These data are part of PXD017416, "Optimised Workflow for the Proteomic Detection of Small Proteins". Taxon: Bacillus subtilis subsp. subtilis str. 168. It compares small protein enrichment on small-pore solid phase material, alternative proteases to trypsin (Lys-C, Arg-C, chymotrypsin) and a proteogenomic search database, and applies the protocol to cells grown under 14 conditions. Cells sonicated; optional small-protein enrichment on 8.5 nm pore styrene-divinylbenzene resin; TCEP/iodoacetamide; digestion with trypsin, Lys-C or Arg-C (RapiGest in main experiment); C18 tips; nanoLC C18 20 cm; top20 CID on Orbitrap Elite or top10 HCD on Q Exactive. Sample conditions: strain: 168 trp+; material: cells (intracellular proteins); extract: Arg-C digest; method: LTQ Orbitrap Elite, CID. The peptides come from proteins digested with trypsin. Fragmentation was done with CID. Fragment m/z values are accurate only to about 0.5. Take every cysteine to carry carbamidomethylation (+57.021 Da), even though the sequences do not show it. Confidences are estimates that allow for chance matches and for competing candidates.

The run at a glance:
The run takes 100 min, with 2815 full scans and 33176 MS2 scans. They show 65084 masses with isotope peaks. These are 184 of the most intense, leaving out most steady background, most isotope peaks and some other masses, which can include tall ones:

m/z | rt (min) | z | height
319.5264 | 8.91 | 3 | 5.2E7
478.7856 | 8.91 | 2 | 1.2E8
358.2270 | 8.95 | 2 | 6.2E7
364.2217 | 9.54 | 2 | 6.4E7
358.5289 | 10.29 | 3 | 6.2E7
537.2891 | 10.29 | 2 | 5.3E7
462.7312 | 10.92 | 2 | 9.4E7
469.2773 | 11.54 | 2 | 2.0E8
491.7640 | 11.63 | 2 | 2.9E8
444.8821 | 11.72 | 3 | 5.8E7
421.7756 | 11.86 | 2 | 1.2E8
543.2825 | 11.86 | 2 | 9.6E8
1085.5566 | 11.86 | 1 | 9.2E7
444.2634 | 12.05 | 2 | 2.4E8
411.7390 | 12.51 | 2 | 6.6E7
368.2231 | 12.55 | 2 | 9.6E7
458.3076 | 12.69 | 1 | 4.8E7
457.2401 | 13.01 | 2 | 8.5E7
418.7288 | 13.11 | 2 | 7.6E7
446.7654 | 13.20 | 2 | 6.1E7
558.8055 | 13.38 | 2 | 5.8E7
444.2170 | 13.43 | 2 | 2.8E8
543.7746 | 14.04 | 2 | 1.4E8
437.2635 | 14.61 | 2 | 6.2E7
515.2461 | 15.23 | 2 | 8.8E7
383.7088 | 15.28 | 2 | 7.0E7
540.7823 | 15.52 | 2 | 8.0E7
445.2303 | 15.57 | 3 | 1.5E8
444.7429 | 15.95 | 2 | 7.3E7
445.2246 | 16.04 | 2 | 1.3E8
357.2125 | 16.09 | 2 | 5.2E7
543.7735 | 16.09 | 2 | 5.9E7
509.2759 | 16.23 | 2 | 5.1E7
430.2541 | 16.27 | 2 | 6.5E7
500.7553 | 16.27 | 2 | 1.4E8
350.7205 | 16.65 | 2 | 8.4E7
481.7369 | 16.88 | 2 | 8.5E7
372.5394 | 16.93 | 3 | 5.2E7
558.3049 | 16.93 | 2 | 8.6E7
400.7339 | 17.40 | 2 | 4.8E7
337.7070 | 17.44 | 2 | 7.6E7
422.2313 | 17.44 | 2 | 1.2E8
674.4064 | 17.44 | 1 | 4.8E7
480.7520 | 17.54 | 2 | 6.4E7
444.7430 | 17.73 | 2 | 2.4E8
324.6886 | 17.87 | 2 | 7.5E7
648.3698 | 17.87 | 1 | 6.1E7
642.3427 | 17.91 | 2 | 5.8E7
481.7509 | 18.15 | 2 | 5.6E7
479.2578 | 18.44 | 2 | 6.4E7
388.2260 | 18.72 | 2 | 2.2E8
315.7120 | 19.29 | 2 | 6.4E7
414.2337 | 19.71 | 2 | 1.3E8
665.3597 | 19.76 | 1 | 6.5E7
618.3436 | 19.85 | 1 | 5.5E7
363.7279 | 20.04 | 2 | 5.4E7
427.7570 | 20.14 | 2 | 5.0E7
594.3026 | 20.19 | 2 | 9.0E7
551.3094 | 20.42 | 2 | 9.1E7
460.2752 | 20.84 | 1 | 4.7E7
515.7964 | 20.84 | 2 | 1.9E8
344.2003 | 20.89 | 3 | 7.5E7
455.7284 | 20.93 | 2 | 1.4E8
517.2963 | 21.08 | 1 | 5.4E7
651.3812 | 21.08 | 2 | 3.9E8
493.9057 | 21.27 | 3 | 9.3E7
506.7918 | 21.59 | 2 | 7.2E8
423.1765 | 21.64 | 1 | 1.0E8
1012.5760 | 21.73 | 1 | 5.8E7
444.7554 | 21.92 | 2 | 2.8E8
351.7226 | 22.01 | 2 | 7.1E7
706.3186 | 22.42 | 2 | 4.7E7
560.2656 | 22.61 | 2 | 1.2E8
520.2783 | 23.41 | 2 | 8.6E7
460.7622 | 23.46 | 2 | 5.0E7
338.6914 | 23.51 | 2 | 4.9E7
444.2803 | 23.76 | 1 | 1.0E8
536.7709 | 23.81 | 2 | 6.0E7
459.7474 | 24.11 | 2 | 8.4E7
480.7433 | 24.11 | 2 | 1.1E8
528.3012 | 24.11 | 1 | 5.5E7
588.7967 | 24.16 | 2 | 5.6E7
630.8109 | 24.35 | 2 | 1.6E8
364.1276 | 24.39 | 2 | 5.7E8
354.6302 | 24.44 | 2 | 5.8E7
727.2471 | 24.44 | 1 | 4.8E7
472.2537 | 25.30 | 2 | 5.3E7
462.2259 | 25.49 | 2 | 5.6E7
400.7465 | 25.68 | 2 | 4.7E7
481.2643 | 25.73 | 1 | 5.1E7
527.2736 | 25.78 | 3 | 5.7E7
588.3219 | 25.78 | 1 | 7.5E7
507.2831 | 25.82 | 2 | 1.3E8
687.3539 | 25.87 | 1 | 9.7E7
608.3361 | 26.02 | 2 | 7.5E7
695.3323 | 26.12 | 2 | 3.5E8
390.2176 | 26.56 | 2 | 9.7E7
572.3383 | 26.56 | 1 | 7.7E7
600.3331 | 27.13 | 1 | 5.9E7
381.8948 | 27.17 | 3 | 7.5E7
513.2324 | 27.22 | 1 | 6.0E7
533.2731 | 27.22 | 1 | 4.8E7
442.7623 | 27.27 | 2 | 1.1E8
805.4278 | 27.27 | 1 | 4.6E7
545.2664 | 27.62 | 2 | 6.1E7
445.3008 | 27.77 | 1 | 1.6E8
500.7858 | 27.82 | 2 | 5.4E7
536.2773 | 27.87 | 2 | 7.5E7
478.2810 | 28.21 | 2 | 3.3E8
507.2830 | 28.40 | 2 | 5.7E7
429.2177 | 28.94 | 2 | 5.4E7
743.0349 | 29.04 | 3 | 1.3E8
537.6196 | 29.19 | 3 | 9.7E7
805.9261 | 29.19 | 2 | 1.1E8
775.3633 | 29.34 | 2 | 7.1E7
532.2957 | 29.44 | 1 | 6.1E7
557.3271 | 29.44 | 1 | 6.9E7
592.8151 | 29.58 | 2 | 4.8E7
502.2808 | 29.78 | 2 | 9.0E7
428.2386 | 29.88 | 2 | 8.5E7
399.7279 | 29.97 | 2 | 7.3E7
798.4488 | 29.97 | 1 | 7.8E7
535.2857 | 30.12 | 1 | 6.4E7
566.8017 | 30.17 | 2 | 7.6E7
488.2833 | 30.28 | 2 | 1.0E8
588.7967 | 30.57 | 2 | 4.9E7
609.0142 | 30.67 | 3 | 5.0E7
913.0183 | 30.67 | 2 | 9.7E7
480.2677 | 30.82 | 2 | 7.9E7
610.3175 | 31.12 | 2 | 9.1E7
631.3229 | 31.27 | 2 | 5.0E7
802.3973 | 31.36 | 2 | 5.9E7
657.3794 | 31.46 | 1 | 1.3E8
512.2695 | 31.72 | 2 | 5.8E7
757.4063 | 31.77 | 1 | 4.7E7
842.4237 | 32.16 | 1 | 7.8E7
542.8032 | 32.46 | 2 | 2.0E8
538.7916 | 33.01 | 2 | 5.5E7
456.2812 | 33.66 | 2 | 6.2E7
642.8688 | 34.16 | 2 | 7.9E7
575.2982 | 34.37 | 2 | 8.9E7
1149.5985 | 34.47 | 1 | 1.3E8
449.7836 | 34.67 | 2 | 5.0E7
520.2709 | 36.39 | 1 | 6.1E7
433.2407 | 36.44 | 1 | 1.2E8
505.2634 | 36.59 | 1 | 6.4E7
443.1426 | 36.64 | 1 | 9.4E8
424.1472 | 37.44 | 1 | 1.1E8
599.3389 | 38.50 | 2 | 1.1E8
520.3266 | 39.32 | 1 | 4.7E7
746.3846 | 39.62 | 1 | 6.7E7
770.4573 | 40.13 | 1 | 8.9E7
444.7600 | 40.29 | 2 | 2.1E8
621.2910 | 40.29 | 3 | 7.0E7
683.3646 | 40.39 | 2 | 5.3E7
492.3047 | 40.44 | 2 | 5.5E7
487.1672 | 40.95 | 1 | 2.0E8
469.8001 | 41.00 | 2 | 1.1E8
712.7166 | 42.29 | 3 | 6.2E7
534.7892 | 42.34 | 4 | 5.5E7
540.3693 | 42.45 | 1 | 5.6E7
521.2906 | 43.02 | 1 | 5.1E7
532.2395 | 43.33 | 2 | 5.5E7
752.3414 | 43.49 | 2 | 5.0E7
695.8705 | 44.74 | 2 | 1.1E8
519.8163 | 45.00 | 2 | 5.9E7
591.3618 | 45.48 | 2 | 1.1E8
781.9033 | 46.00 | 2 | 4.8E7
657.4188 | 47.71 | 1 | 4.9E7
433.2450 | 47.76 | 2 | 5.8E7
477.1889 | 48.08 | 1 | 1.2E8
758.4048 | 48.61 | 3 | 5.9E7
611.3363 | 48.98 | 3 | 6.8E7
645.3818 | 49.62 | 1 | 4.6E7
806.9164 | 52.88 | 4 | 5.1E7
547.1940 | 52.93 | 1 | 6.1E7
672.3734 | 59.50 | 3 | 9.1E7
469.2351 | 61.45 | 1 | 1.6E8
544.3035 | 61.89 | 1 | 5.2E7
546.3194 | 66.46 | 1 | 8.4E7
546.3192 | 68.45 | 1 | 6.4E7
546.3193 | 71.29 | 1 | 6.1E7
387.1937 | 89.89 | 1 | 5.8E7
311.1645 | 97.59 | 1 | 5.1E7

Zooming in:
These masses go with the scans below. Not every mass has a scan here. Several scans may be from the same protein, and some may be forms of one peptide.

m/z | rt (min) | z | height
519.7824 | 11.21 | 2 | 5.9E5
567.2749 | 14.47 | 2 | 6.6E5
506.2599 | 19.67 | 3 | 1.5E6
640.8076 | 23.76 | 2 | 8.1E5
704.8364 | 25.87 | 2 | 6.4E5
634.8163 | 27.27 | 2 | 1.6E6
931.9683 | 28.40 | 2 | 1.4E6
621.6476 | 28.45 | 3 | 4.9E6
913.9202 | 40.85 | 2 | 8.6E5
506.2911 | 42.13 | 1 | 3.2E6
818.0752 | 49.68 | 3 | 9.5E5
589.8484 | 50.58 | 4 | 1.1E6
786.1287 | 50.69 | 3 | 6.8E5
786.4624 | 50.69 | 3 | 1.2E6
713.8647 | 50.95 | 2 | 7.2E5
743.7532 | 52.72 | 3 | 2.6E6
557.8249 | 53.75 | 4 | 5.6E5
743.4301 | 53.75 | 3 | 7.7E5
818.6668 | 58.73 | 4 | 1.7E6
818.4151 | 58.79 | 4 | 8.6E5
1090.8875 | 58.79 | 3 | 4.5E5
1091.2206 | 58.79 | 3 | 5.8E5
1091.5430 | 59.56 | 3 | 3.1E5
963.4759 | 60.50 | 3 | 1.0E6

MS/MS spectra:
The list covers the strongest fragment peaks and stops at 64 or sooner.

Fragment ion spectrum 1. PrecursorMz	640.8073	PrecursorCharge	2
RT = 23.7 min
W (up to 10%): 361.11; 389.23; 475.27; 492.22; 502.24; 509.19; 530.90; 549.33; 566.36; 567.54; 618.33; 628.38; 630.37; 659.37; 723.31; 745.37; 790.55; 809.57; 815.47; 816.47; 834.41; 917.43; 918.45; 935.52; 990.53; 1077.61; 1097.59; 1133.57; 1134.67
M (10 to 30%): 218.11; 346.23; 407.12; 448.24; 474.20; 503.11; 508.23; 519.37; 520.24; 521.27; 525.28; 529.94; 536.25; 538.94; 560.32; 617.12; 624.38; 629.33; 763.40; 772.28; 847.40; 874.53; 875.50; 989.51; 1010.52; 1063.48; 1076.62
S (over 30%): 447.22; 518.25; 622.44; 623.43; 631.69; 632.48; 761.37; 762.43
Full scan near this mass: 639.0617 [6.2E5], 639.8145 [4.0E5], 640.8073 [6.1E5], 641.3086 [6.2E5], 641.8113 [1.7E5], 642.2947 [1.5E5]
Shortlist:
1) FGSDLDQATQAK | secure, 99%
Source protein: ATP synthase subunit alpha (atpA, P37808)
Assignments: 631.69 -> prec-H2O++, 761.37 -> y7, 762.43 -> y7 M+1, 518.25 -> y5, 447.22 -> y4, 874.53 -> y8, 520.24 -> b5, 989.51 -> y9, 407.12 -> b4, 1076.62 -> y10, 629.33 -> y6-NH3, 538.94 -> y10++, 875.50 -> y8 M+1, 519.37 -> y5 M+1, 448.24 -> y4 M+1, 1063.48 -> b10, 521.27 -> b5 M+1, 346.23 -> y3, 218.11 -> y2, 502.24 -> b5-H2O, 834.41 -> b8, 389.23 -> b4-H2O, 630.37 -> y6-NH3 M+1, 567.54 -> y11++, 1077.61 -> y10 M+1, 492.22 -> a5, 1133.57 -> y11, 918.45 -> b9-NH3, 745.37 -> b7-H2O, 990.53 -> y9 M+1, 935.52 -> b9, 917.43 -> b9-H2O, 628.38 -> y6-H2O

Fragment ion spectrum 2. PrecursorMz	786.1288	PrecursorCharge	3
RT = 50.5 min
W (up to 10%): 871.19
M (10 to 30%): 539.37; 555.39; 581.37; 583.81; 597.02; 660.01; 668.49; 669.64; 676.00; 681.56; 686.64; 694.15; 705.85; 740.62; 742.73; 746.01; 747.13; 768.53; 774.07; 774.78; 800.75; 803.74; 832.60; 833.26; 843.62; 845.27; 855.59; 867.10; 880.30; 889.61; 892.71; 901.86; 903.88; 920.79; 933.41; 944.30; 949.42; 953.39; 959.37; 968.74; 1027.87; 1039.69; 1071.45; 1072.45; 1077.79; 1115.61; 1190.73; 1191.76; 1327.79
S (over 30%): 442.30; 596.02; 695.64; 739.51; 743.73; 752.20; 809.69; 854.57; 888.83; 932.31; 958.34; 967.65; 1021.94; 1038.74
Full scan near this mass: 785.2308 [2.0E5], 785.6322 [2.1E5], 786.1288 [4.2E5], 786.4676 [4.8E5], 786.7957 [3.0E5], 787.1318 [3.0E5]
Shortlist:
1) KSVHEPLQTGIKAIDALIPIGR | secure, 99%
Source protein: ATP synthase subunit alpha (atpA, P37808)
Assignments: 888.83 -> y17++, 958.34 -> b18++, 743.73 -> y21+++, 739.51 -> y7, 1038.74 -> y10, 854.57 -> y8, 967.65 -> y9, 695.64 -> b13++, 442.30 -> y4, 1021.94 -> y19++, 809.69 -> b15++, 752.20 -> b14++, 596.02 -> b11++, 901.86 -> b17++, 1039.69 -> y10 M+1, 953.39 -> y18++, 555.39 -> y5, 668.49 -> y6, 581.37 -> b5, 1190.73 -> b11, 845.27 -> b16++, 968.74 -> y9 M+1, 855.59 -> y8 M+1, 740.62 -> y7 M+1, 660.01 -> b12++ or y13-H2O++, 1071.45 -> y20++, 892.71 -> b17-H2O++, 583.81 -> y11++, 1191.76 -> b11 M+1, 539.37 -> b10++

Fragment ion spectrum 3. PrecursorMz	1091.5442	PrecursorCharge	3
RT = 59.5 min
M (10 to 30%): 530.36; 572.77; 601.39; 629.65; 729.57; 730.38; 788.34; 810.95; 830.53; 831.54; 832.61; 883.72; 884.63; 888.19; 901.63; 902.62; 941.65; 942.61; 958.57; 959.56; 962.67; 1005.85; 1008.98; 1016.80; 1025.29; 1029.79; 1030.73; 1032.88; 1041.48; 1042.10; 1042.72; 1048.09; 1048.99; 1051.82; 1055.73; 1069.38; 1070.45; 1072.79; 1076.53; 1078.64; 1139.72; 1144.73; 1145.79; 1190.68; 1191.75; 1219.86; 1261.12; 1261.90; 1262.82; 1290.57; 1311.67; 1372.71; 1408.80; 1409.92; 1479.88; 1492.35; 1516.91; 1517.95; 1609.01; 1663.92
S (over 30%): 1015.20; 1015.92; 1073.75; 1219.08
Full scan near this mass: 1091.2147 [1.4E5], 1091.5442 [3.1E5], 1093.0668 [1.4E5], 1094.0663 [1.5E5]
Shortlist:
1) LDLASYRELEAFAQ[+0.9840]FGSDLDQATQAKLNR at M+1 | favoured, 80%
2) LDLASYRELEAFAQFGSDLDQATQAKLNR at M+2 | outside chance, 5%
Source protein: ATP synthase subunit alpha (atpA, P37808)
Assignments for the first candidate: 1015.20 -> y27+++, 1408.80 -> b12, 901.63 -> y8, 1041.48 -> y19++, 1144.73 -> y10, 832.61 -> y15++, 1479.88 -> b13, 1190.68 -> b10, 1145.79 -> y10 M+1, 1409.92 -> b12 M+1, 830.53 -> y7, 629.65 -> y11++, 1029.79 -> y9, 941.65 -> b17-H2O++, 902.62 -> y8 M+1, 1609.01 -> b14, 601.39 -> y5, 729.57 -> y6, 1516.91 -> y14, 1191.75 -> b10 M+1, 530.36 -> y4, 1663.92 -> y15, 1492.35 -> b27++, 1372.71 -> y12, 1055.73 -> b19-H2O++

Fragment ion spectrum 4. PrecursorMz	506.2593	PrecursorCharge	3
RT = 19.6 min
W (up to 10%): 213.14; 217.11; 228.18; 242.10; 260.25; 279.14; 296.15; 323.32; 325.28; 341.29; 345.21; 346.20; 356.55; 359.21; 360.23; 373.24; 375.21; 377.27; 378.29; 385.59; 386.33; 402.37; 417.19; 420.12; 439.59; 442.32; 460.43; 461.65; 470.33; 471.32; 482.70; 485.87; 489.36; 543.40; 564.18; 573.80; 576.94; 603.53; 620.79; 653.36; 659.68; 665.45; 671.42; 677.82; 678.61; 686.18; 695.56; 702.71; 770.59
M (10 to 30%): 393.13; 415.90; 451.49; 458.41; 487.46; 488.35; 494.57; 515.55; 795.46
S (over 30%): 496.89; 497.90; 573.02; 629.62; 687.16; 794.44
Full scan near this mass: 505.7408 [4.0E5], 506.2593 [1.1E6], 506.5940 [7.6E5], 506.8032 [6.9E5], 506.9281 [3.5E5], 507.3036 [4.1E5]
Shortlist:
1) GSDLDQATQAKLNR | secure, 99%
Source protein: ATP synthase subunit alpha (atpA, P37808)
Assignments: 573.02 -> y10++, 687.16 -> y12++, 629.62 -> y11++, 494.57 -> b10++, 488.35 -> b5, 515.55 -> y9++, 487.46 -> y13+++, 451.49 -> y8++, 415.90 -> y7++, 373.24 -> b4, 260.25 -> b3, 489.36 -> b5 M+1, 402.37 -> y3

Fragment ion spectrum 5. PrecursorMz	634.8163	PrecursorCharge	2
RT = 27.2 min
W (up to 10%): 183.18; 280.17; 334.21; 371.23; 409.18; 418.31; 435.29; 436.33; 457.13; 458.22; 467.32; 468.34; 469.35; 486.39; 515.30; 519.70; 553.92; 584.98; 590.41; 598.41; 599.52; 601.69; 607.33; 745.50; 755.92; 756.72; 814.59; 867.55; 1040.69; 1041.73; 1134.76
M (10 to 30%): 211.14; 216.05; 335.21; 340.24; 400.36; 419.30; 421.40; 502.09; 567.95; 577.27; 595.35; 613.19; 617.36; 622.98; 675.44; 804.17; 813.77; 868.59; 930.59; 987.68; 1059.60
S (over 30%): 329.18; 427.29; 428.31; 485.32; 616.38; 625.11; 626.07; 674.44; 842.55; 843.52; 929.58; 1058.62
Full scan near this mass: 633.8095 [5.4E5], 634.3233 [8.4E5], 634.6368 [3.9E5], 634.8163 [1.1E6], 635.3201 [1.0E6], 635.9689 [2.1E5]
Shortlist:
1) PIESPAPGVMDR | secure, 99%
Source protein: ATP synthase subunit alpha (atpA, P37808)
Assignments: 842.55 -> y8, 1058.62 -> y10, 929.58 -> y9, 674.44 -> y6, 626.07 -> prec-H2O++, 843.52 -> y8 M+1, 427.29 -> b4, 1059.60 -> y10 M+1, 595.35 -> b6, 930.59 -> y9 M+1, 340.24 -> b3, 577.27 -> y5, 421.40 -> y3, 211.14 -> b2, 675.44 -> y6 M+1, 745.50 -> y7, 1040.69 -> y10-H2O, 409.18 -> b4-H2O, 183.18 -> a2, 1041.73 -> y10-H2O M+1

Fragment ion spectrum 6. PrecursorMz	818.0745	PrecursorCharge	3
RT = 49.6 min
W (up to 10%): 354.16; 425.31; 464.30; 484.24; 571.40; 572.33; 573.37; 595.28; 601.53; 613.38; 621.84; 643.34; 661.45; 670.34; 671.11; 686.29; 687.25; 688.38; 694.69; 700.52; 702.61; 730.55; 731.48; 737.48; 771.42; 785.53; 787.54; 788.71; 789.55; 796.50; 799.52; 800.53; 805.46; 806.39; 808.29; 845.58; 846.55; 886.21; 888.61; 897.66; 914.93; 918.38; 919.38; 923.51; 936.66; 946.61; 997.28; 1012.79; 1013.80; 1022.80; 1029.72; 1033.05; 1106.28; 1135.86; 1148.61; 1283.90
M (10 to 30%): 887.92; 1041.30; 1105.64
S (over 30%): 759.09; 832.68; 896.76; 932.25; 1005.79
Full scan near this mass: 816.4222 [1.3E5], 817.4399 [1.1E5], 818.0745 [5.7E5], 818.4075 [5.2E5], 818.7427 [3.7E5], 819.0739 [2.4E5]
Shortlist:
1) ELEAFAQFGSDLDQATQAKLNR | secure, 99%
Source protein: ATP synthase subunit alpha (atpA, P37808)
Assignments: 932.25 -> y17++, 759.09 -> y14++, 1005.79 -> y18++, 896.76 -> y16++, 832.68 -> y15++, 1041.30 -> y19++, 887.92 -> y16-NH3++ or y16-H2O++, 1105.64 -> y20++, 572.33 -> b5-H2O, 425.31 -> b4-H2O, 643.34 -> b6-H2O, 730.55 -> y13++, 771.42 -> b7-H2O, 354.16 -> b3-H2O, 573.37 -> b5-H2O M+1, 661.45 -> b6, 1029.72 -> y9

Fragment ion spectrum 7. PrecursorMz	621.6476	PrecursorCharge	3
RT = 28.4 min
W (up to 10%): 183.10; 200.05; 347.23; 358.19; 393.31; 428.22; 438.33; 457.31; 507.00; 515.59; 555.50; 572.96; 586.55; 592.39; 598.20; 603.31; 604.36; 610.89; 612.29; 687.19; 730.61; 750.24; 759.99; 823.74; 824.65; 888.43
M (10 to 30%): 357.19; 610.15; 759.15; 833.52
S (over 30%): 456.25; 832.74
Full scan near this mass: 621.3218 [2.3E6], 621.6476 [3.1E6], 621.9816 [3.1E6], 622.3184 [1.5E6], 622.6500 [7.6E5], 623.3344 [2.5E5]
Relative to scan 6, this peptide measures about 589.28 Da lighter. Shared peaks include scan 6's y13++, y14++ and y15++.
Shortlist:
1) AQFGSDLDQATQAKLNR | probable, 90%
Source protein: ATP synthase subunit alpha (atpA, P37808)
Assignments: 832.74 -> y15++, 759.15 -> y14++, 730.61 -> y13++, 555.50 -> y15+++, 200.05 -> b2, 687.19 -> y12++, 347.23 -> b3

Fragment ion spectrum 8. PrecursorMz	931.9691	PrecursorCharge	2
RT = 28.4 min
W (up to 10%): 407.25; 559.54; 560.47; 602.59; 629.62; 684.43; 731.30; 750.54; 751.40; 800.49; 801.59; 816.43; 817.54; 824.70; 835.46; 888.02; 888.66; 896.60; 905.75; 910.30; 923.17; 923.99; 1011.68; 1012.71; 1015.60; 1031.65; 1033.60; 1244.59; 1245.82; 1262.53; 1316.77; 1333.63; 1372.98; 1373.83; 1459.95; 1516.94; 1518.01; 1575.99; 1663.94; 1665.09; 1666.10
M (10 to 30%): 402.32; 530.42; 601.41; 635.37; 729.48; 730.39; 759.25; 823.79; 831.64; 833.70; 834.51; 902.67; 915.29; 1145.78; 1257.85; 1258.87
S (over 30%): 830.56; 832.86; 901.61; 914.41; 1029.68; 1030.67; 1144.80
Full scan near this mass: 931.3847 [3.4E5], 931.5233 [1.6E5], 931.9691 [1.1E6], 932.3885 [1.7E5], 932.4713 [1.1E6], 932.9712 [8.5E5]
Same neutral mass as scan 7, in a different charge state and at about the same time. The peaks in common include scan 7's y13++, y14++ and y15++.
Shortlist:
1) AQFGSDLDQATQAKLNR | secure, 99%
Source protein: ATP synthase subunit alpha (atpA, P37808)
Assignments: 832.86 -> y15++, 1029.68 -> y9, 1030.67 -> y9 M+1, 830.56 -> y7, 1144.80 -> y10, 901.61 -> y8, 1257.85 -> y11, 601.41 -> y5, 759.25 -> y14++, 402.32 -> y3, 530.42 -> y4, 902.67 -> y8 M+1, 730.39 -> y13++, 729.48 -> y6, 1258.87 -> y11 M+1, 1145.78 -> y10 M+1, 831.64 -> y7 M+1, 923.17 -> prec-H2O++, 1012.71 -> y9-NH3, 1033.60 -> b10, 1372.98 -> y12, 896.60 -> y16++, 602.59 -> y5 M+1, 1011.68 -> y9-H2O, 1518.01 -> y14 M+1, 1516.94 -> y14, 629.62 -> y11++, 816.43 -> b8-H2O, 1015.60 -> b10-H2O, 1459.95 -> y13, 1663.94 -> y15, 1333.63 -> b13, 1262.53 -> b12, 1316.77 -> b13-NH3, 1665.09 -> y15 M+1, 1244.59 -> b12-H2O

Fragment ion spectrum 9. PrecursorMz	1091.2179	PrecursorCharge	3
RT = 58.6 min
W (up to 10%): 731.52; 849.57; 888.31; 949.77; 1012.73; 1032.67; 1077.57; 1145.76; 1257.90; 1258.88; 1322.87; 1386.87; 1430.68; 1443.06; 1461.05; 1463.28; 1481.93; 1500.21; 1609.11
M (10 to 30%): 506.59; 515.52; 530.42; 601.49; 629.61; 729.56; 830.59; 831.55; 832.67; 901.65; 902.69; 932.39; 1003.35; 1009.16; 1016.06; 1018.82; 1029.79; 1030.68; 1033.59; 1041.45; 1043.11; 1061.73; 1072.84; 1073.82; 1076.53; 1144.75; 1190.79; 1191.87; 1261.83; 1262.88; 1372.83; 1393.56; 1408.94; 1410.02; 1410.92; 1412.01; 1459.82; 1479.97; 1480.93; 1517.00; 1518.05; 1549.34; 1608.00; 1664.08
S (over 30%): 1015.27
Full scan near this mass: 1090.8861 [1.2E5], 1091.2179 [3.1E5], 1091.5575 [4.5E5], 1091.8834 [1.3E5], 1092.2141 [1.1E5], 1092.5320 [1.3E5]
Shortlist:
1) LDLASYRELEAFAQ[+0.9840]FGSDLDQATQAKLNR | outside chance, 35%
2) LDLASYRELEAFAQFGSDLDQ[+0.9840]ATQAKLNR | outside chance, 20%
3) LDLASYRELEAFAQFGSDLDQATQ[+0.9840]AKLNR | outside chance, 15%
4) LDLASYRELEAFAQFGSDLDQATQAKLNR at M+1 | outside chance, 10%
Source protein: ATP synthase subunit alpha (atpA, P37808)
Assignments for the first candidate: 1015.27 -> y27+++, 1190.79 -> b10, 830.59 -> y7, 1029.79 -> y9, 1144.75 -> y10, 1408.94 -> b12, 1517.00 -> y14, 901.65 -> y8, 629.61 -> y11++, 601.49 -> y5, 1261.83 -> b11, 1410.02 -> b12 M+1, 1664.08 -> y15, 1372.83 -> y12, 1518.05 -> y14 M+1, 530.42 -> y4, 1480.93 -> b13 M+1, 1191.87 -> b10 M+1, 729.56 -> y6, 1061.73 -> b9, 1479.97 -> b13, 831.55 -> y7 M+1, 1030.68 -> y9 M+1, 1459.82 -> y13, 902.69 -> y8 M+1, 515.52 -> y9++, 1549.34 -> b28++, 1012.73 -> y9-NH3, 1145.76 -> y10 M+1, 1257.90 -> y11, 1386.87 -> y24++, 1258.88 -> y11 M+1, 1430.68 -> y25++

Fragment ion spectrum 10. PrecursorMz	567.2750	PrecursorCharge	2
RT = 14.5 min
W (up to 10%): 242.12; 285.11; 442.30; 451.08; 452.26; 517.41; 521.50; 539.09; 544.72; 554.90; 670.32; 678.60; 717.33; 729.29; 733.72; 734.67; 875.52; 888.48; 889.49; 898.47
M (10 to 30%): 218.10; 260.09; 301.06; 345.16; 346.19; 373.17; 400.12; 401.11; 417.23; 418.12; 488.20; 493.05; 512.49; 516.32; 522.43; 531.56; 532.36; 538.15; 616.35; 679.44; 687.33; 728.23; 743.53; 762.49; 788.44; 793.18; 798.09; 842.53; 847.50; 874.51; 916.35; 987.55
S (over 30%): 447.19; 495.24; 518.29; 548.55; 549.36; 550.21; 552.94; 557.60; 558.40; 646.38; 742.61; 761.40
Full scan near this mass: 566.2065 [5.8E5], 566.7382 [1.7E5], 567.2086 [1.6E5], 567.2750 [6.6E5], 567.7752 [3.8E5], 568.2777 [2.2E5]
Against scan 1, the neutral mass is about 147.06 Da lighter. Recurring here: scan 1's y2, y3, y4, y5, y7 and y8. Shifted by that mass: that scan's b4 to 260.09 (b3 here), b5 to 373.17 (b4 here), b8 to 687.33 (b7 here), b9 to 788.44 (b8 here), b10 to 916.35 (b9 here).
Shortlist:
1) GSDLDQATQAK | secure, 99%
Source protein: ATP synthase subunit alpha (atpA, P37808)
Assignments: 558.40 -> prec-H2O++, 761.40 -> y7, 447.19 -> y4, 518.29 -> y5, 495.24 -> y9++, 646.38 -> y6, 916.35 -> b9, 488.20 -> b5, 687.33 -> b7, 874.51 -> y8, 616.35 -> b6, 346.19 -> y3, 762.49 -> y7 M+1, 345.16 -> a4, 373.17 -> b4, 260.09 -> b3, 987.55 -> b10, 788.44 -> b8, 218.10 -> y2, 875.52 -> y8 M+1, 242.12 -> b3-H2O, 898.47 -> b9-H2O, 670.32 -> b7-NH3

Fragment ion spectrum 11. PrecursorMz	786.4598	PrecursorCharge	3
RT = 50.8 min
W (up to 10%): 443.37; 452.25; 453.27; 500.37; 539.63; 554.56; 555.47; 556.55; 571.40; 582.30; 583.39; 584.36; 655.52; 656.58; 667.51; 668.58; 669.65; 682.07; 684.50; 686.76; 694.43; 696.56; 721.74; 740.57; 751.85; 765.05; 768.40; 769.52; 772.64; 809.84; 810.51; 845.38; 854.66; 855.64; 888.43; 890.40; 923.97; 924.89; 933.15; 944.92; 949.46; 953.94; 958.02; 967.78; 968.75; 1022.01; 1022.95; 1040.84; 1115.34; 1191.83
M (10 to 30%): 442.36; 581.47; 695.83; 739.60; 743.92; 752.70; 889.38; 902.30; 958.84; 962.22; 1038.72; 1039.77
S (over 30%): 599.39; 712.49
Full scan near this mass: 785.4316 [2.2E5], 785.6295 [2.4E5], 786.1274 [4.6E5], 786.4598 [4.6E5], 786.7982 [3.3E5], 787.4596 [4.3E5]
Relative to scan 2, this peptide measures about 0.99 Da heavier. The peaks in common include scan 2's b18++, y4, y5, y6, y7, y8, y9 and y10.
Shortlist:
1) KSVHEPLQ[+0.9840]TGIKAIDALIPIGR | uncertain, 55%
Source protein: ATP synthase subunit alpha (atpA, P37808), if the peptide is right
Assignments: 902.30 -> b17++, 889.38 -> y17++, 958.84 -> b18++, 739.60 -> y7, 581.47 -> b5, 752.70 -> b14++, 442.36 -> y4, 1038.72 -> y10, 695.83 -> b13++, 854.66 -> y8, 555.47 -> y5, 584.36 -> y11++, 967.78 -> y9, 740.57 -> y7 M+1, 1115.34 -> y21++, 668.58 -> y6, 443.37 -> y4 M+1, 582.30 -> b5 M+1, 1191.83 -> b11, 556.55 -> y5 M+1

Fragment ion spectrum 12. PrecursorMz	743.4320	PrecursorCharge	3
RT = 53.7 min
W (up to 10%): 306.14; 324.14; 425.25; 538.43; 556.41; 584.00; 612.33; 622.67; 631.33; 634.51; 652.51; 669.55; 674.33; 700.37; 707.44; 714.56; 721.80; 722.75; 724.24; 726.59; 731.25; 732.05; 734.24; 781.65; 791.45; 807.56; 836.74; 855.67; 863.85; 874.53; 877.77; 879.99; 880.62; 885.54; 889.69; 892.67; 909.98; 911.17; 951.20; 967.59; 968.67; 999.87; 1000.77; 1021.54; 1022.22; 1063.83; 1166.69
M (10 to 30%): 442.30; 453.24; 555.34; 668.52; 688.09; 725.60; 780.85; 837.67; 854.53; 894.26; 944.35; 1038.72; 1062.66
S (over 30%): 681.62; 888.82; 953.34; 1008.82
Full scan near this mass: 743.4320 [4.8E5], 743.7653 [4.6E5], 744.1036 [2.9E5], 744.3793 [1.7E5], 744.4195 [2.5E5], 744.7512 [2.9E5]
Compared with scan 2, this peptide measures about 128.09 Da lighter. Shared peaks include scan 2's y5, y6, y8, y9, y10, y11++, y17++ and y18++. Moved by the same mass, divided by the ion's charge: that scan's b5 to 453.24 (b4 here), b14++ to 688.09 (b13++ here), b16++ to 780.85 (b15++ here), b17++ to 837.67 (b16++ here), b18++ to 894.26 (b17++ here).
Shortlist:
1) SVHEPLQTGIKAIDALIPIGR | secure, 99%
Source protein: ATP synthase subunit alpha (atpA, P37808)
Assignments: 888.82 -> y17++, 681.62 -> y19+++, 953.34 -> y18++, 442.30 -> y4, 894.26 -> b17++, 854.53 -> y8, 837.67 -> b16++, 453.24 -> b4, 1038.72 -> y10, 555.34 -> y5, 688.09 -> b13++, 668.52 -> y6, 780.85 -> b15++, 967.59 -> y9, 855.67 -> y8 M+1, 584.00 -> y11++, 324.14 -> b3, 1166.69 -> y11, 791.45 -> b7, 968.67 -> y9 M+1, 306.14 -> b3-H2O, 556.41 -> y5 M+1, 874.53 -> b8-H2O

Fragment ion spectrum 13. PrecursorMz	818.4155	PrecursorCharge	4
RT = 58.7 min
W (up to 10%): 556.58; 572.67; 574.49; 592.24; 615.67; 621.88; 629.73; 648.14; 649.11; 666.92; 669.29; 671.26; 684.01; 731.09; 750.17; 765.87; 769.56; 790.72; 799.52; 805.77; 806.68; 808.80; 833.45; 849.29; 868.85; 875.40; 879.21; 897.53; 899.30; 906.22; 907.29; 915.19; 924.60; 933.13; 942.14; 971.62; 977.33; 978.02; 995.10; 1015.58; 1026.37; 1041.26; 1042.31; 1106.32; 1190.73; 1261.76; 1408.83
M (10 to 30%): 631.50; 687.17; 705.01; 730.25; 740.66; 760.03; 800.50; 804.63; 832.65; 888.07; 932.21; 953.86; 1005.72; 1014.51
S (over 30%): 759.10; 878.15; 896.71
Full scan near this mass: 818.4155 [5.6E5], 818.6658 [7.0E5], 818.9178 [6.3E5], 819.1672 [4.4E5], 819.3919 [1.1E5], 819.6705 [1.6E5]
Against scan 6, this peptide measures about 818.43 Da heavier. The peaks in common include that scan's y14++, y15++, y16++, y17++, y18++ and y19++.
Shortlist:
1) LDLASYRELEAFAQFGSDLDQATQAKLNR | secure, 99%
Source protein: ATP synthase subunit alpha (atpA, P37808)
Assignments: 759.10 -> y14++, 896.71 -> y16++, 878.15 -> b15++, 932.21 -> y17++, 832.65 -> y15++, 705.01 -> b12++, 687.17 -> y12++, 804.63 -> b14++, 1005.72 -> y18++, 740.66 -> b13++, 631.50 -> b11++, 953.86 -> y25+++, 1041.26 -> y19++, 1261.76 -> b11, 1408.83 -> b12, 1190.73 -> b10

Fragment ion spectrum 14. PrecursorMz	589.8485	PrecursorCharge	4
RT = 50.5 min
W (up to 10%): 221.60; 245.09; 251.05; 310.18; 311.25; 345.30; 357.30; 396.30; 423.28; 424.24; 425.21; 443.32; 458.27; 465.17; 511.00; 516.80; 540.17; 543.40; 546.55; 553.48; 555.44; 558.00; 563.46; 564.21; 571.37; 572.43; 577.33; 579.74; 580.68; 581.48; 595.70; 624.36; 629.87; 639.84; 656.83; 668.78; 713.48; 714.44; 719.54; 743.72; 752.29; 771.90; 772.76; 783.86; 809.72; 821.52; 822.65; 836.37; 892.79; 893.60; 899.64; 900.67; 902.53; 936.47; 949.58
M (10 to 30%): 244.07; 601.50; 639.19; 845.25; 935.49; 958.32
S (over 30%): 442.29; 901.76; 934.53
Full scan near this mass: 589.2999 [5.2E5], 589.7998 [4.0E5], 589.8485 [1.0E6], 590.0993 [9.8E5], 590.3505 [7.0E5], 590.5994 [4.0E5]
The same neutral mass as scan 2, at another charge and at about the same time. The peaks in common include that scan's b16++, b17++, b18++, y4 and y5.
Shortlist:
1) KSVHEPLQTGIKAIDALIPIGR | secure, 99%
Source protein: ATP synthase subunit alpha (atpA, P37808)
Assignments: 901.76 -> b17++, 442.29 -> y4, 845.25 -> b16++, 958.32 -> b18++, 639.19 -> b18+++, 601.50 -> b17+++, 443.32 -> y4 M+1, 892.79 -> b17-H2O++, 555.44 -> y5, 563.46 -> b5-H2O, 345.30 -> y3

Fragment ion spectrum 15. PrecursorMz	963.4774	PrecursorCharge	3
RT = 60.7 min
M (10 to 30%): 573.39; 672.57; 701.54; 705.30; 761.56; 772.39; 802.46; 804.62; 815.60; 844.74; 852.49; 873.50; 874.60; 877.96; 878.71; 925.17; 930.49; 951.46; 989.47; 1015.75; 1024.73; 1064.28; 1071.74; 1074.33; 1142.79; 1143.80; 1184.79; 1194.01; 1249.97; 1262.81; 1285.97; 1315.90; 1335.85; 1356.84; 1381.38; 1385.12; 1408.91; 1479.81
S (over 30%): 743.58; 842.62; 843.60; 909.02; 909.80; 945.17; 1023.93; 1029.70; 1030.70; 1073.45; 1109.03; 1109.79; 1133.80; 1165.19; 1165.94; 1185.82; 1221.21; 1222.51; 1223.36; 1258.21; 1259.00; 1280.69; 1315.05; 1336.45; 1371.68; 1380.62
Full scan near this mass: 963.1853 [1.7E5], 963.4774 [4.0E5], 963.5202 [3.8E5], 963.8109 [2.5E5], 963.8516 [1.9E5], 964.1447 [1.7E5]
Shortlist:
1) LDLASYRELEAFAQFGSDLDQATQAK at M+1 | outside chance, 35%
Source protein: ATP synthase subunit alpha (atpA, P37808), if the peptide is right
Assignments: 1133.80 -> y11, 1221.21 -> b22++, 1185.82 -> b21++, 1280.69 -> y12, 874.60 -> y8, 877.96 -> b15++, 1335.85 -> b24++, 1064.28 -> b19++, 761.56 -> y7, 1408.91 -> b12 or y13, 930.49 -> b8-H2O, 804.62 -> b14++, 705.30 -> y13++ or b12++, 989.47 -> y9, 1479.81 -> b13 or y14, 802.46 -> b7-NH3

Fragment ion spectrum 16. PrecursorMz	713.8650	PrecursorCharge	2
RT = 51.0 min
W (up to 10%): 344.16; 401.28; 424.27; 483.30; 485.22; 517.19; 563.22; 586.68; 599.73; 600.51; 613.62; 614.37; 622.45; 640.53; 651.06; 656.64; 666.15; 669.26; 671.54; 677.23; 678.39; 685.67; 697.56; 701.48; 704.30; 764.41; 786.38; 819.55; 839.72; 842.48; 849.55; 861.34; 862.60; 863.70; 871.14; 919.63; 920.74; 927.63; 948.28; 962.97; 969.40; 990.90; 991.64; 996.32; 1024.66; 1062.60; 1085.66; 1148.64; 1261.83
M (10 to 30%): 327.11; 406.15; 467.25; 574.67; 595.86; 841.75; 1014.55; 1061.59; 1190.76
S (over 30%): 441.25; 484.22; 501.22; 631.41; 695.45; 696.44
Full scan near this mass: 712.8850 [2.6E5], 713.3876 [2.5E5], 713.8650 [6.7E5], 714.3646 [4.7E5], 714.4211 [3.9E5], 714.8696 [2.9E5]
Compared with scan 13, this peptide measures about 1843.92 Da lighter. Recurring here: scan 13's b10, b11 and b11++.
Shortlist:
1) LDLASYRELEAF | secure, 99%
Source protein: ATP synthase subunit alpha (atpA, P37808)
Assignments: 631.41 -> b11++, 1190.76 -> b10, 1061.59 -> b9, 595.86 -> b10++, 1014.55 -> y8, 764.41 -> y6, 1261.83 -> b11, 819.55 -> b7, 927.63 -> y7, 1085.66 -> y9, 1062.60 -> b9 M+1

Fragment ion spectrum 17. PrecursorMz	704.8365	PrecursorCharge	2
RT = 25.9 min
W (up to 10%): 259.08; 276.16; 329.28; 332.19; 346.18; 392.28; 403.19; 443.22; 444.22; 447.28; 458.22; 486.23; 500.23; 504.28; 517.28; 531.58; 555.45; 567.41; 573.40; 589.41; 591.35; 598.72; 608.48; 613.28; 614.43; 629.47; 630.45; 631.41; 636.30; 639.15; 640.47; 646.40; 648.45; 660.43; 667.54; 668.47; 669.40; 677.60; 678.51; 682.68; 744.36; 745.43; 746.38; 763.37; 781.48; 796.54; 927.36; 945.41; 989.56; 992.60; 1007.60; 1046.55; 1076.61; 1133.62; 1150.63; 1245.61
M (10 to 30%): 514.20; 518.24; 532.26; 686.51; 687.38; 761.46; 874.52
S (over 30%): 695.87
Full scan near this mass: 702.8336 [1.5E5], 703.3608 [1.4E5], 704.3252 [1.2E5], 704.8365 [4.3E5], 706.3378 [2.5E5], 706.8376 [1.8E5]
Against scan 1, this peptide measures about 128.06 Da heavier. The peaks in common include scan 1's y3, y4, y7, y8, y9, y11 and y11++. Shifted by that mass: that scan's y5 to 646.40 (y6 here).
Shortlist:
1) QFGSDLDQATQAK | secure, 99%
Source protein: ATP synthase subunit alpha (atpA, P37808)
Assignments: 695.87 -> prec-H2O++, 761.46 -> y7, 518.24 -> b5-NH3, 874.52 -> y8, 646.40 -> y6, 1133.62 -> y11, 447.28 -> y4, 517.28 -> b5-H2O, 945.41 -> b9-NH3, 989.56 -> y9, 631.41 -> b6-NH3, 745.43 -> b7-H2O, 629.47 -> y6-NH3, 1245.61 -> b12-NH3, 346.18 -> y3, 744.36 -> y7-NH3, 567.41 -> y11++, 763.37 -> b7

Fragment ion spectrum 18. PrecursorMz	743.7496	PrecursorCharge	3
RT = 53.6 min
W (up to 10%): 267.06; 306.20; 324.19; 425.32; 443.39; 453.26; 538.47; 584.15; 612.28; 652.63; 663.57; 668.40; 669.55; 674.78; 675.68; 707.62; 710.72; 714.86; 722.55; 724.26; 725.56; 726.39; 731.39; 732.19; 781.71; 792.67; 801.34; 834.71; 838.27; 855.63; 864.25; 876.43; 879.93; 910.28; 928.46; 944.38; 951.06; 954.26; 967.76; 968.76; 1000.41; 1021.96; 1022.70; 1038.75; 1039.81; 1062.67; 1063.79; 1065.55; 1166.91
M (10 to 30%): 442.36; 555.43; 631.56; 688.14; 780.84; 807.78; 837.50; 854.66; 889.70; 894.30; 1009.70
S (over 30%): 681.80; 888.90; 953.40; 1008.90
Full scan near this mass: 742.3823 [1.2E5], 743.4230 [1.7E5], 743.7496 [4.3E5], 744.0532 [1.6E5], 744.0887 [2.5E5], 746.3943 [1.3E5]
Against scan 12, this peptide measures about 0.95 Da heavier. Recurring here: scan 12's y8, y9, y10, y11, y11++, y17++, y18++ and y19+++.
Shortlist:
1) SVHEPLQ[+0.9840]TGIKAIDALIPIGR | probable, 85%
Source protein: ATP synthase subunit alpha (atpA, P37808)
Assignments: 681.80 -> y19+++, 888.90 -> y17++, 953.40 -> y18++, 442.36 -> y4, 854.66 -> y8, 837.50 -> y8-NH3, 555.43 -> y5, 1038.75 -> y10, 453.26 -> b4, 668.40 -> y6, 1021.96 -> y19++, 1062.67 -> y20-H2O++, 967.76 -> y9, 855.63 -> y8 M+1, 584.15 -> y11++, 324.19 -> b3, 1039.81 -> y10 M+1, 876.43 -> b8-NH3, 306.20 -> b3-H2O, 968.76 -> y9 M+1, 722.55 -> y7-NH3, 443.39 -> y4 M+1, 1166.91 -> y11, 538.47 -> y5-NH3

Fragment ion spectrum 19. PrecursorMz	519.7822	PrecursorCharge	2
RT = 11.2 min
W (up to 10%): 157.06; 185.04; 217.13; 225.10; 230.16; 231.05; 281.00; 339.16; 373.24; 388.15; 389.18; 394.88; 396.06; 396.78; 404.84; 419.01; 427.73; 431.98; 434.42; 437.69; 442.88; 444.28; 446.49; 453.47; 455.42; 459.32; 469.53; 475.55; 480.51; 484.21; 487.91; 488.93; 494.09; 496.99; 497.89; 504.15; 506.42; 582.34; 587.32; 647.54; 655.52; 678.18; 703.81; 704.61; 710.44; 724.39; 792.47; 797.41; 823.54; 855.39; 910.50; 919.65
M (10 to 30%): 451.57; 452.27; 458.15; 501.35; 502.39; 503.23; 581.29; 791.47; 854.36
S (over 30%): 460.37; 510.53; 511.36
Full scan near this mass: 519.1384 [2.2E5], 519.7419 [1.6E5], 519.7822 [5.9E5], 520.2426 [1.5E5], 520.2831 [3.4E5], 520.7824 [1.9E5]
Shortlist:
1) KSVHEPLQT | secure, 99%
Source protein: ATP synthase subunit alpha (atpA, P37808)
Assignments: 460.37 -> b8++, 510.53 -> prec-H2O++, 581.29 -> b5, 458.15 -> y4, 452.27 -> b4, 791.47 -> b7, 792.47 -> b7 M+1, 459.32 -> y4 M+1, 587.32 -> y5, 582.34 -> b5 M+1, 230.16 -> y2-H2O, 724.39 -> y6, 910.50 -> y8, 823.54 -> y7

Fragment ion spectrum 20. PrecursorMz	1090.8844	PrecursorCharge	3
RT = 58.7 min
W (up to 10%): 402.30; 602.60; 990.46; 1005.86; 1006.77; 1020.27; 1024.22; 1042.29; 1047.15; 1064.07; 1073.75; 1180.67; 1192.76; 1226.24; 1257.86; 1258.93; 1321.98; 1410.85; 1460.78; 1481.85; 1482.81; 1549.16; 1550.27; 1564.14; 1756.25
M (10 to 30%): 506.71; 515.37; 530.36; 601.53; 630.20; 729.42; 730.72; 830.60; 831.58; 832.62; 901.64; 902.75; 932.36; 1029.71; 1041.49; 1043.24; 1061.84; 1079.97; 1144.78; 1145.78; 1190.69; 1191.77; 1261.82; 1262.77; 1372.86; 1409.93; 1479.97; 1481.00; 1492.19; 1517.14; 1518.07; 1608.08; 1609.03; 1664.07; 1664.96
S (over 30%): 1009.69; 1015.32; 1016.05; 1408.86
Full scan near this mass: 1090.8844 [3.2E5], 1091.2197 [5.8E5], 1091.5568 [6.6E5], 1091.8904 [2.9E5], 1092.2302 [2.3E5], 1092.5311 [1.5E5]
Same neutral mass as scan 13, in a different charge state and at about the same time. The peaks in common include that scan's b10, b11, b12, y15++, y17++, y18++ and y19++.
Shortlist:
1) LDLASYRELEAFAQFGSDLDQATQAKLNR | secure, 99%
Source protein: ATP synthase subunit alpha (atpA, P37808)
Assignments: 1015.32 -> y27+++, 1408.86 -> b12, 1190.69 -> b10, 830.60 -> y7, 1479.97 -> b13, 932.36 -> y17++, 1144.78 -> y10, 901.64 -> y8, 1029.71 -> y9, 730.72 -> y13++, 1409.93 -> b12 M+1, 1262.77 -> b23-H2O++, 1372.86 -> y12, 1481.00 -> b13 M+1, 832.62 -> y15++, 1261.82 -> b11, 1191.77 -> b10 M+1, 831.58 -> y7 M+1, 515.37 -> y9++, 1664.07 -> y15, 601.53 -> y5, 1061.84 -> b9, 1608.08 -> b14, 1609.03 -> b14 M+1, 902.75 -> y8 M+1, 1041.49 -> y19++, 1145.78 -> y10 M+1, 1664.96 -> y15 M+1, 1492.19 -> b27++, 530.36 -> y4, 1257.86 -> y11, 1064.07 -> b19++, 1549.16 -> b28++, 402.30 -> y3, 1005.86 -> y18++, 602.60 -> y5 M+1, 1258.93 -> y11 M+1

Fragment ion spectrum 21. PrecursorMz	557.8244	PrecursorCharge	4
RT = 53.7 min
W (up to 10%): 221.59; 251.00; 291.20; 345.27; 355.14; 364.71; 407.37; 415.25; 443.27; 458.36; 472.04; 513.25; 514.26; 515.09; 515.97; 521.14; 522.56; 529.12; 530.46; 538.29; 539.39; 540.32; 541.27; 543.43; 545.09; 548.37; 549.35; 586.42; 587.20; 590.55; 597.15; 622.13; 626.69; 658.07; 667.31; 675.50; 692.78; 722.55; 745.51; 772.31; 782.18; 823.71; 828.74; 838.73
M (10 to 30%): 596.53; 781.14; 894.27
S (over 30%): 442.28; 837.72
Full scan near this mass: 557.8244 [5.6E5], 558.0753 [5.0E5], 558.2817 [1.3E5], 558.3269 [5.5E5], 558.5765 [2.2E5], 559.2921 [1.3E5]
Same neutral mass as scan 12, in a different charge state and at about the same time. Recurring here: scan 12's b15++, b16++, b17++ and y4.
Shortlist:
1) SVHEPLQTGIKAIDALIPIGR | probable, 90%
Source protein: ATP synthase subunit alpha (atpA, P37808)
Assignments: 837.72 -> b16++, 442.28 -> y4, 894.27 -> b17++, 781.14 -> b15++, 221.59 -> y4++, 443.27 -> y4 M+1, 521.14 -> b15+++, 722.55 -> y7-NH3

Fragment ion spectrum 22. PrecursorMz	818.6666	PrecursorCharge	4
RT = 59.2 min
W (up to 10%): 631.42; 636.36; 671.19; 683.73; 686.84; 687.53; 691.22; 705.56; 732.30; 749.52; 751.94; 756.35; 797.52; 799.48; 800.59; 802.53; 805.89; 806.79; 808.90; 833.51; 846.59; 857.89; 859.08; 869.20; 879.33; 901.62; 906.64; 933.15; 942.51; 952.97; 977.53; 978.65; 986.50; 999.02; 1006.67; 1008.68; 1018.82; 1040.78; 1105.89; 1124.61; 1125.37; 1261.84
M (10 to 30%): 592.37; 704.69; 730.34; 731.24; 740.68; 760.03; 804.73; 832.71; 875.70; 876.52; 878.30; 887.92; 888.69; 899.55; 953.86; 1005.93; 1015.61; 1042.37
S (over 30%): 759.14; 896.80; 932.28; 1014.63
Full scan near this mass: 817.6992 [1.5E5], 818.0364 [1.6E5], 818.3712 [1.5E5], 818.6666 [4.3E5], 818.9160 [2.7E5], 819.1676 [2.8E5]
Shortlist:
1) LDLASYRELEAFAQFGSDLDQATQAKLNR at M+1 | uncertain, 60%
2) LDLASYRELEAFAQ[+0.9840]FGSDLDQATQAKLNR | outside chance, 15%
3) LDLASYRELEAFAQFGSDLDQATQAKLN[+0.9840]R | outside chance, 5%
Source protein: ATP synthase subunit alpha (atpA, P37808)
Assignments for the first candidate: 759.14 -> y14++, 896.80 -> y16++, 932.28 -> y17++, 832.71 -> y15++, 804.73 -> b14++, 878.30 -> b15++, 740.68 -> b13++, 730.34 -> y13++, 1005.93 -> y18++, 953.86 -> y25+++, 977.53 -> y26+++, 631.42 -> b11++, 906.64 -> b16++, 1105.89 -> y20++, 686.84 -> y12++, 901.62 -> y8, 1261.84 -> b11

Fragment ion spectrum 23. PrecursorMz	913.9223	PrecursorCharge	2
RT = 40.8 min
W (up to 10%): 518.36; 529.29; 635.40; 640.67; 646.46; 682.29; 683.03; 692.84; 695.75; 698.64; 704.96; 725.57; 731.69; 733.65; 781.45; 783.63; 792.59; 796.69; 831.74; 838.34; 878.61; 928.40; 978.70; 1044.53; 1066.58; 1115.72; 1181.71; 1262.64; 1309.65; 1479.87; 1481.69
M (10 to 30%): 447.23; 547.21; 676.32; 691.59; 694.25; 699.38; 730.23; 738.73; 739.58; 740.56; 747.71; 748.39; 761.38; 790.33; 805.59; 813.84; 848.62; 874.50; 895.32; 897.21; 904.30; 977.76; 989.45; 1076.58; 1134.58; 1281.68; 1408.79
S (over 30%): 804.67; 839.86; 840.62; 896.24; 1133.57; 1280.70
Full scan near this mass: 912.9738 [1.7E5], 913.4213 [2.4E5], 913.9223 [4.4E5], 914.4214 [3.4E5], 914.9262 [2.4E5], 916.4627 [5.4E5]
Relative to scan 17, the neutral mass is about 418.17 Da heavier. The peaks in common include scan 17's y4, y6, y7, y8, y9 and y11. Shifted by that mass: scan 17's b7 to 1181.71 (b11 here).
Shortlist:
1) EAFAQFGSDLDQATQAK | secure, 99%
Source protein: ATP synthase subunit alpha (atpA, P37808)
Assignments: 1133.57 -> y11, 1280.70 -> y12, 840.62 -> y16-H2O++, 1076.58 -> y10, 989.45 -> y9, 761.38 -> y7, 676.32 -> b6-H2O, 874.50 -> y8, 813.84 -> y15++, 1134.58 -> y11 M+1, 1281.68 -> y12 M+1, 694.25 -> b6, 1408.79 -> y13, 547.21 -> b5, 447.23 -> y4, 1066.58 -> b10, 704.96 -> y13++, 518.36 -> y5, 646.46 -> y6, 1181.71 -> b11, 1481.69 -> b14, 1262.64 -> y12-H2O, 1309.65 -> b12, 529.29 -> b5-H2O, 1479.87 -> y14, 838.34 -> b8

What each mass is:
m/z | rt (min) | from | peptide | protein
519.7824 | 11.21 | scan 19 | KSVHEPLQT | atpA
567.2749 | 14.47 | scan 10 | GSDLDQATQAK | atpA
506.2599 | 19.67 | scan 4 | GSDLDQATQAKLNR | atpA
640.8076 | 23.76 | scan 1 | FGSDLDQATQAK | atpA
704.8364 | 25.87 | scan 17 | QFGSDLDQATQAK | atpA
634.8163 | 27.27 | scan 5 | PIESPAPGVMDR | atpA
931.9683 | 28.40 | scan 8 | AQFGSDLDQATQAKLNR | atpA
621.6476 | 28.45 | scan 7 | AQFGSDLDQATQAKLNR | atpA
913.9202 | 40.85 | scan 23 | EAFAQFGSDLDQATQAK | atpA
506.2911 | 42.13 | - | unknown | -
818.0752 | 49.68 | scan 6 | ELEAFAQFGSDLDQATQAKLNR | atpA
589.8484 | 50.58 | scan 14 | KSVHEPLQTGIKAIDALIPIGR | atpA
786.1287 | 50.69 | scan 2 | KSVHEPLQTGIKAIDALIPIGR | atpA
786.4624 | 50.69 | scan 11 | KSVHEPLQ[+0.9840]TGIKAIDALIPIGR (uncertain) | atpA, if the peptide is right
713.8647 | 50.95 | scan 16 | LDLASYRELEAF | atpA
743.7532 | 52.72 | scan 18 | SVHEPLQ[+0.9840]TGIKAIDALIPIGR | atpA
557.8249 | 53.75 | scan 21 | SVHEPLQTGIKAIDALIPIGR | atpA
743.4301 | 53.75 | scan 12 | SVHEPLQTGIKAIDALIPIGR | atpA
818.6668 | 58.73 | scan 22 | LDLASYRELEAFAQFGSDLDQATQAKLNR at M+1 (uncertain) | atpA
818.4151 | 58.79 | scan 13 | LDLASYRELEAFAQFGSDLDQATQAKLNR | atpA
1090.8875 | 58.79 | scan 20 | LDLASYRELEAFAQFGSDLDQATQAKLNR | atpA
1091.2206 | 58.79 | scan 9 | LDLASYRELEAFAQ[+0.9840]FGSDLDQATQAKLNR (modification uncertain) | atpA
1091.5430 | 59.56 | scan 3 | LDLASYRELEAFAQ[+0.9840]FGSDLDQATQAKLNR at M+1 (uncertain) | atpA
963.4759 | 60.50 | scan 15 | LDLASYRELEAFAQFGSDLDQATQAK at M+1 (only a guess) | atpA, if the peptide is right

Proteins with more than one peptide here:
- Scans 1, 2, 3, 4, 5, 6, 7, 8, 9, 10, 12, 13, 14, 16, 17, 18, 19, 20, 21, 22 and 23: 13 peptides of ATP synthase subunit alpha (atpA, P37808). These scans cover residues 128-161 and 384-412 of its 502 residues. Scans 11 and 15 may belong here too.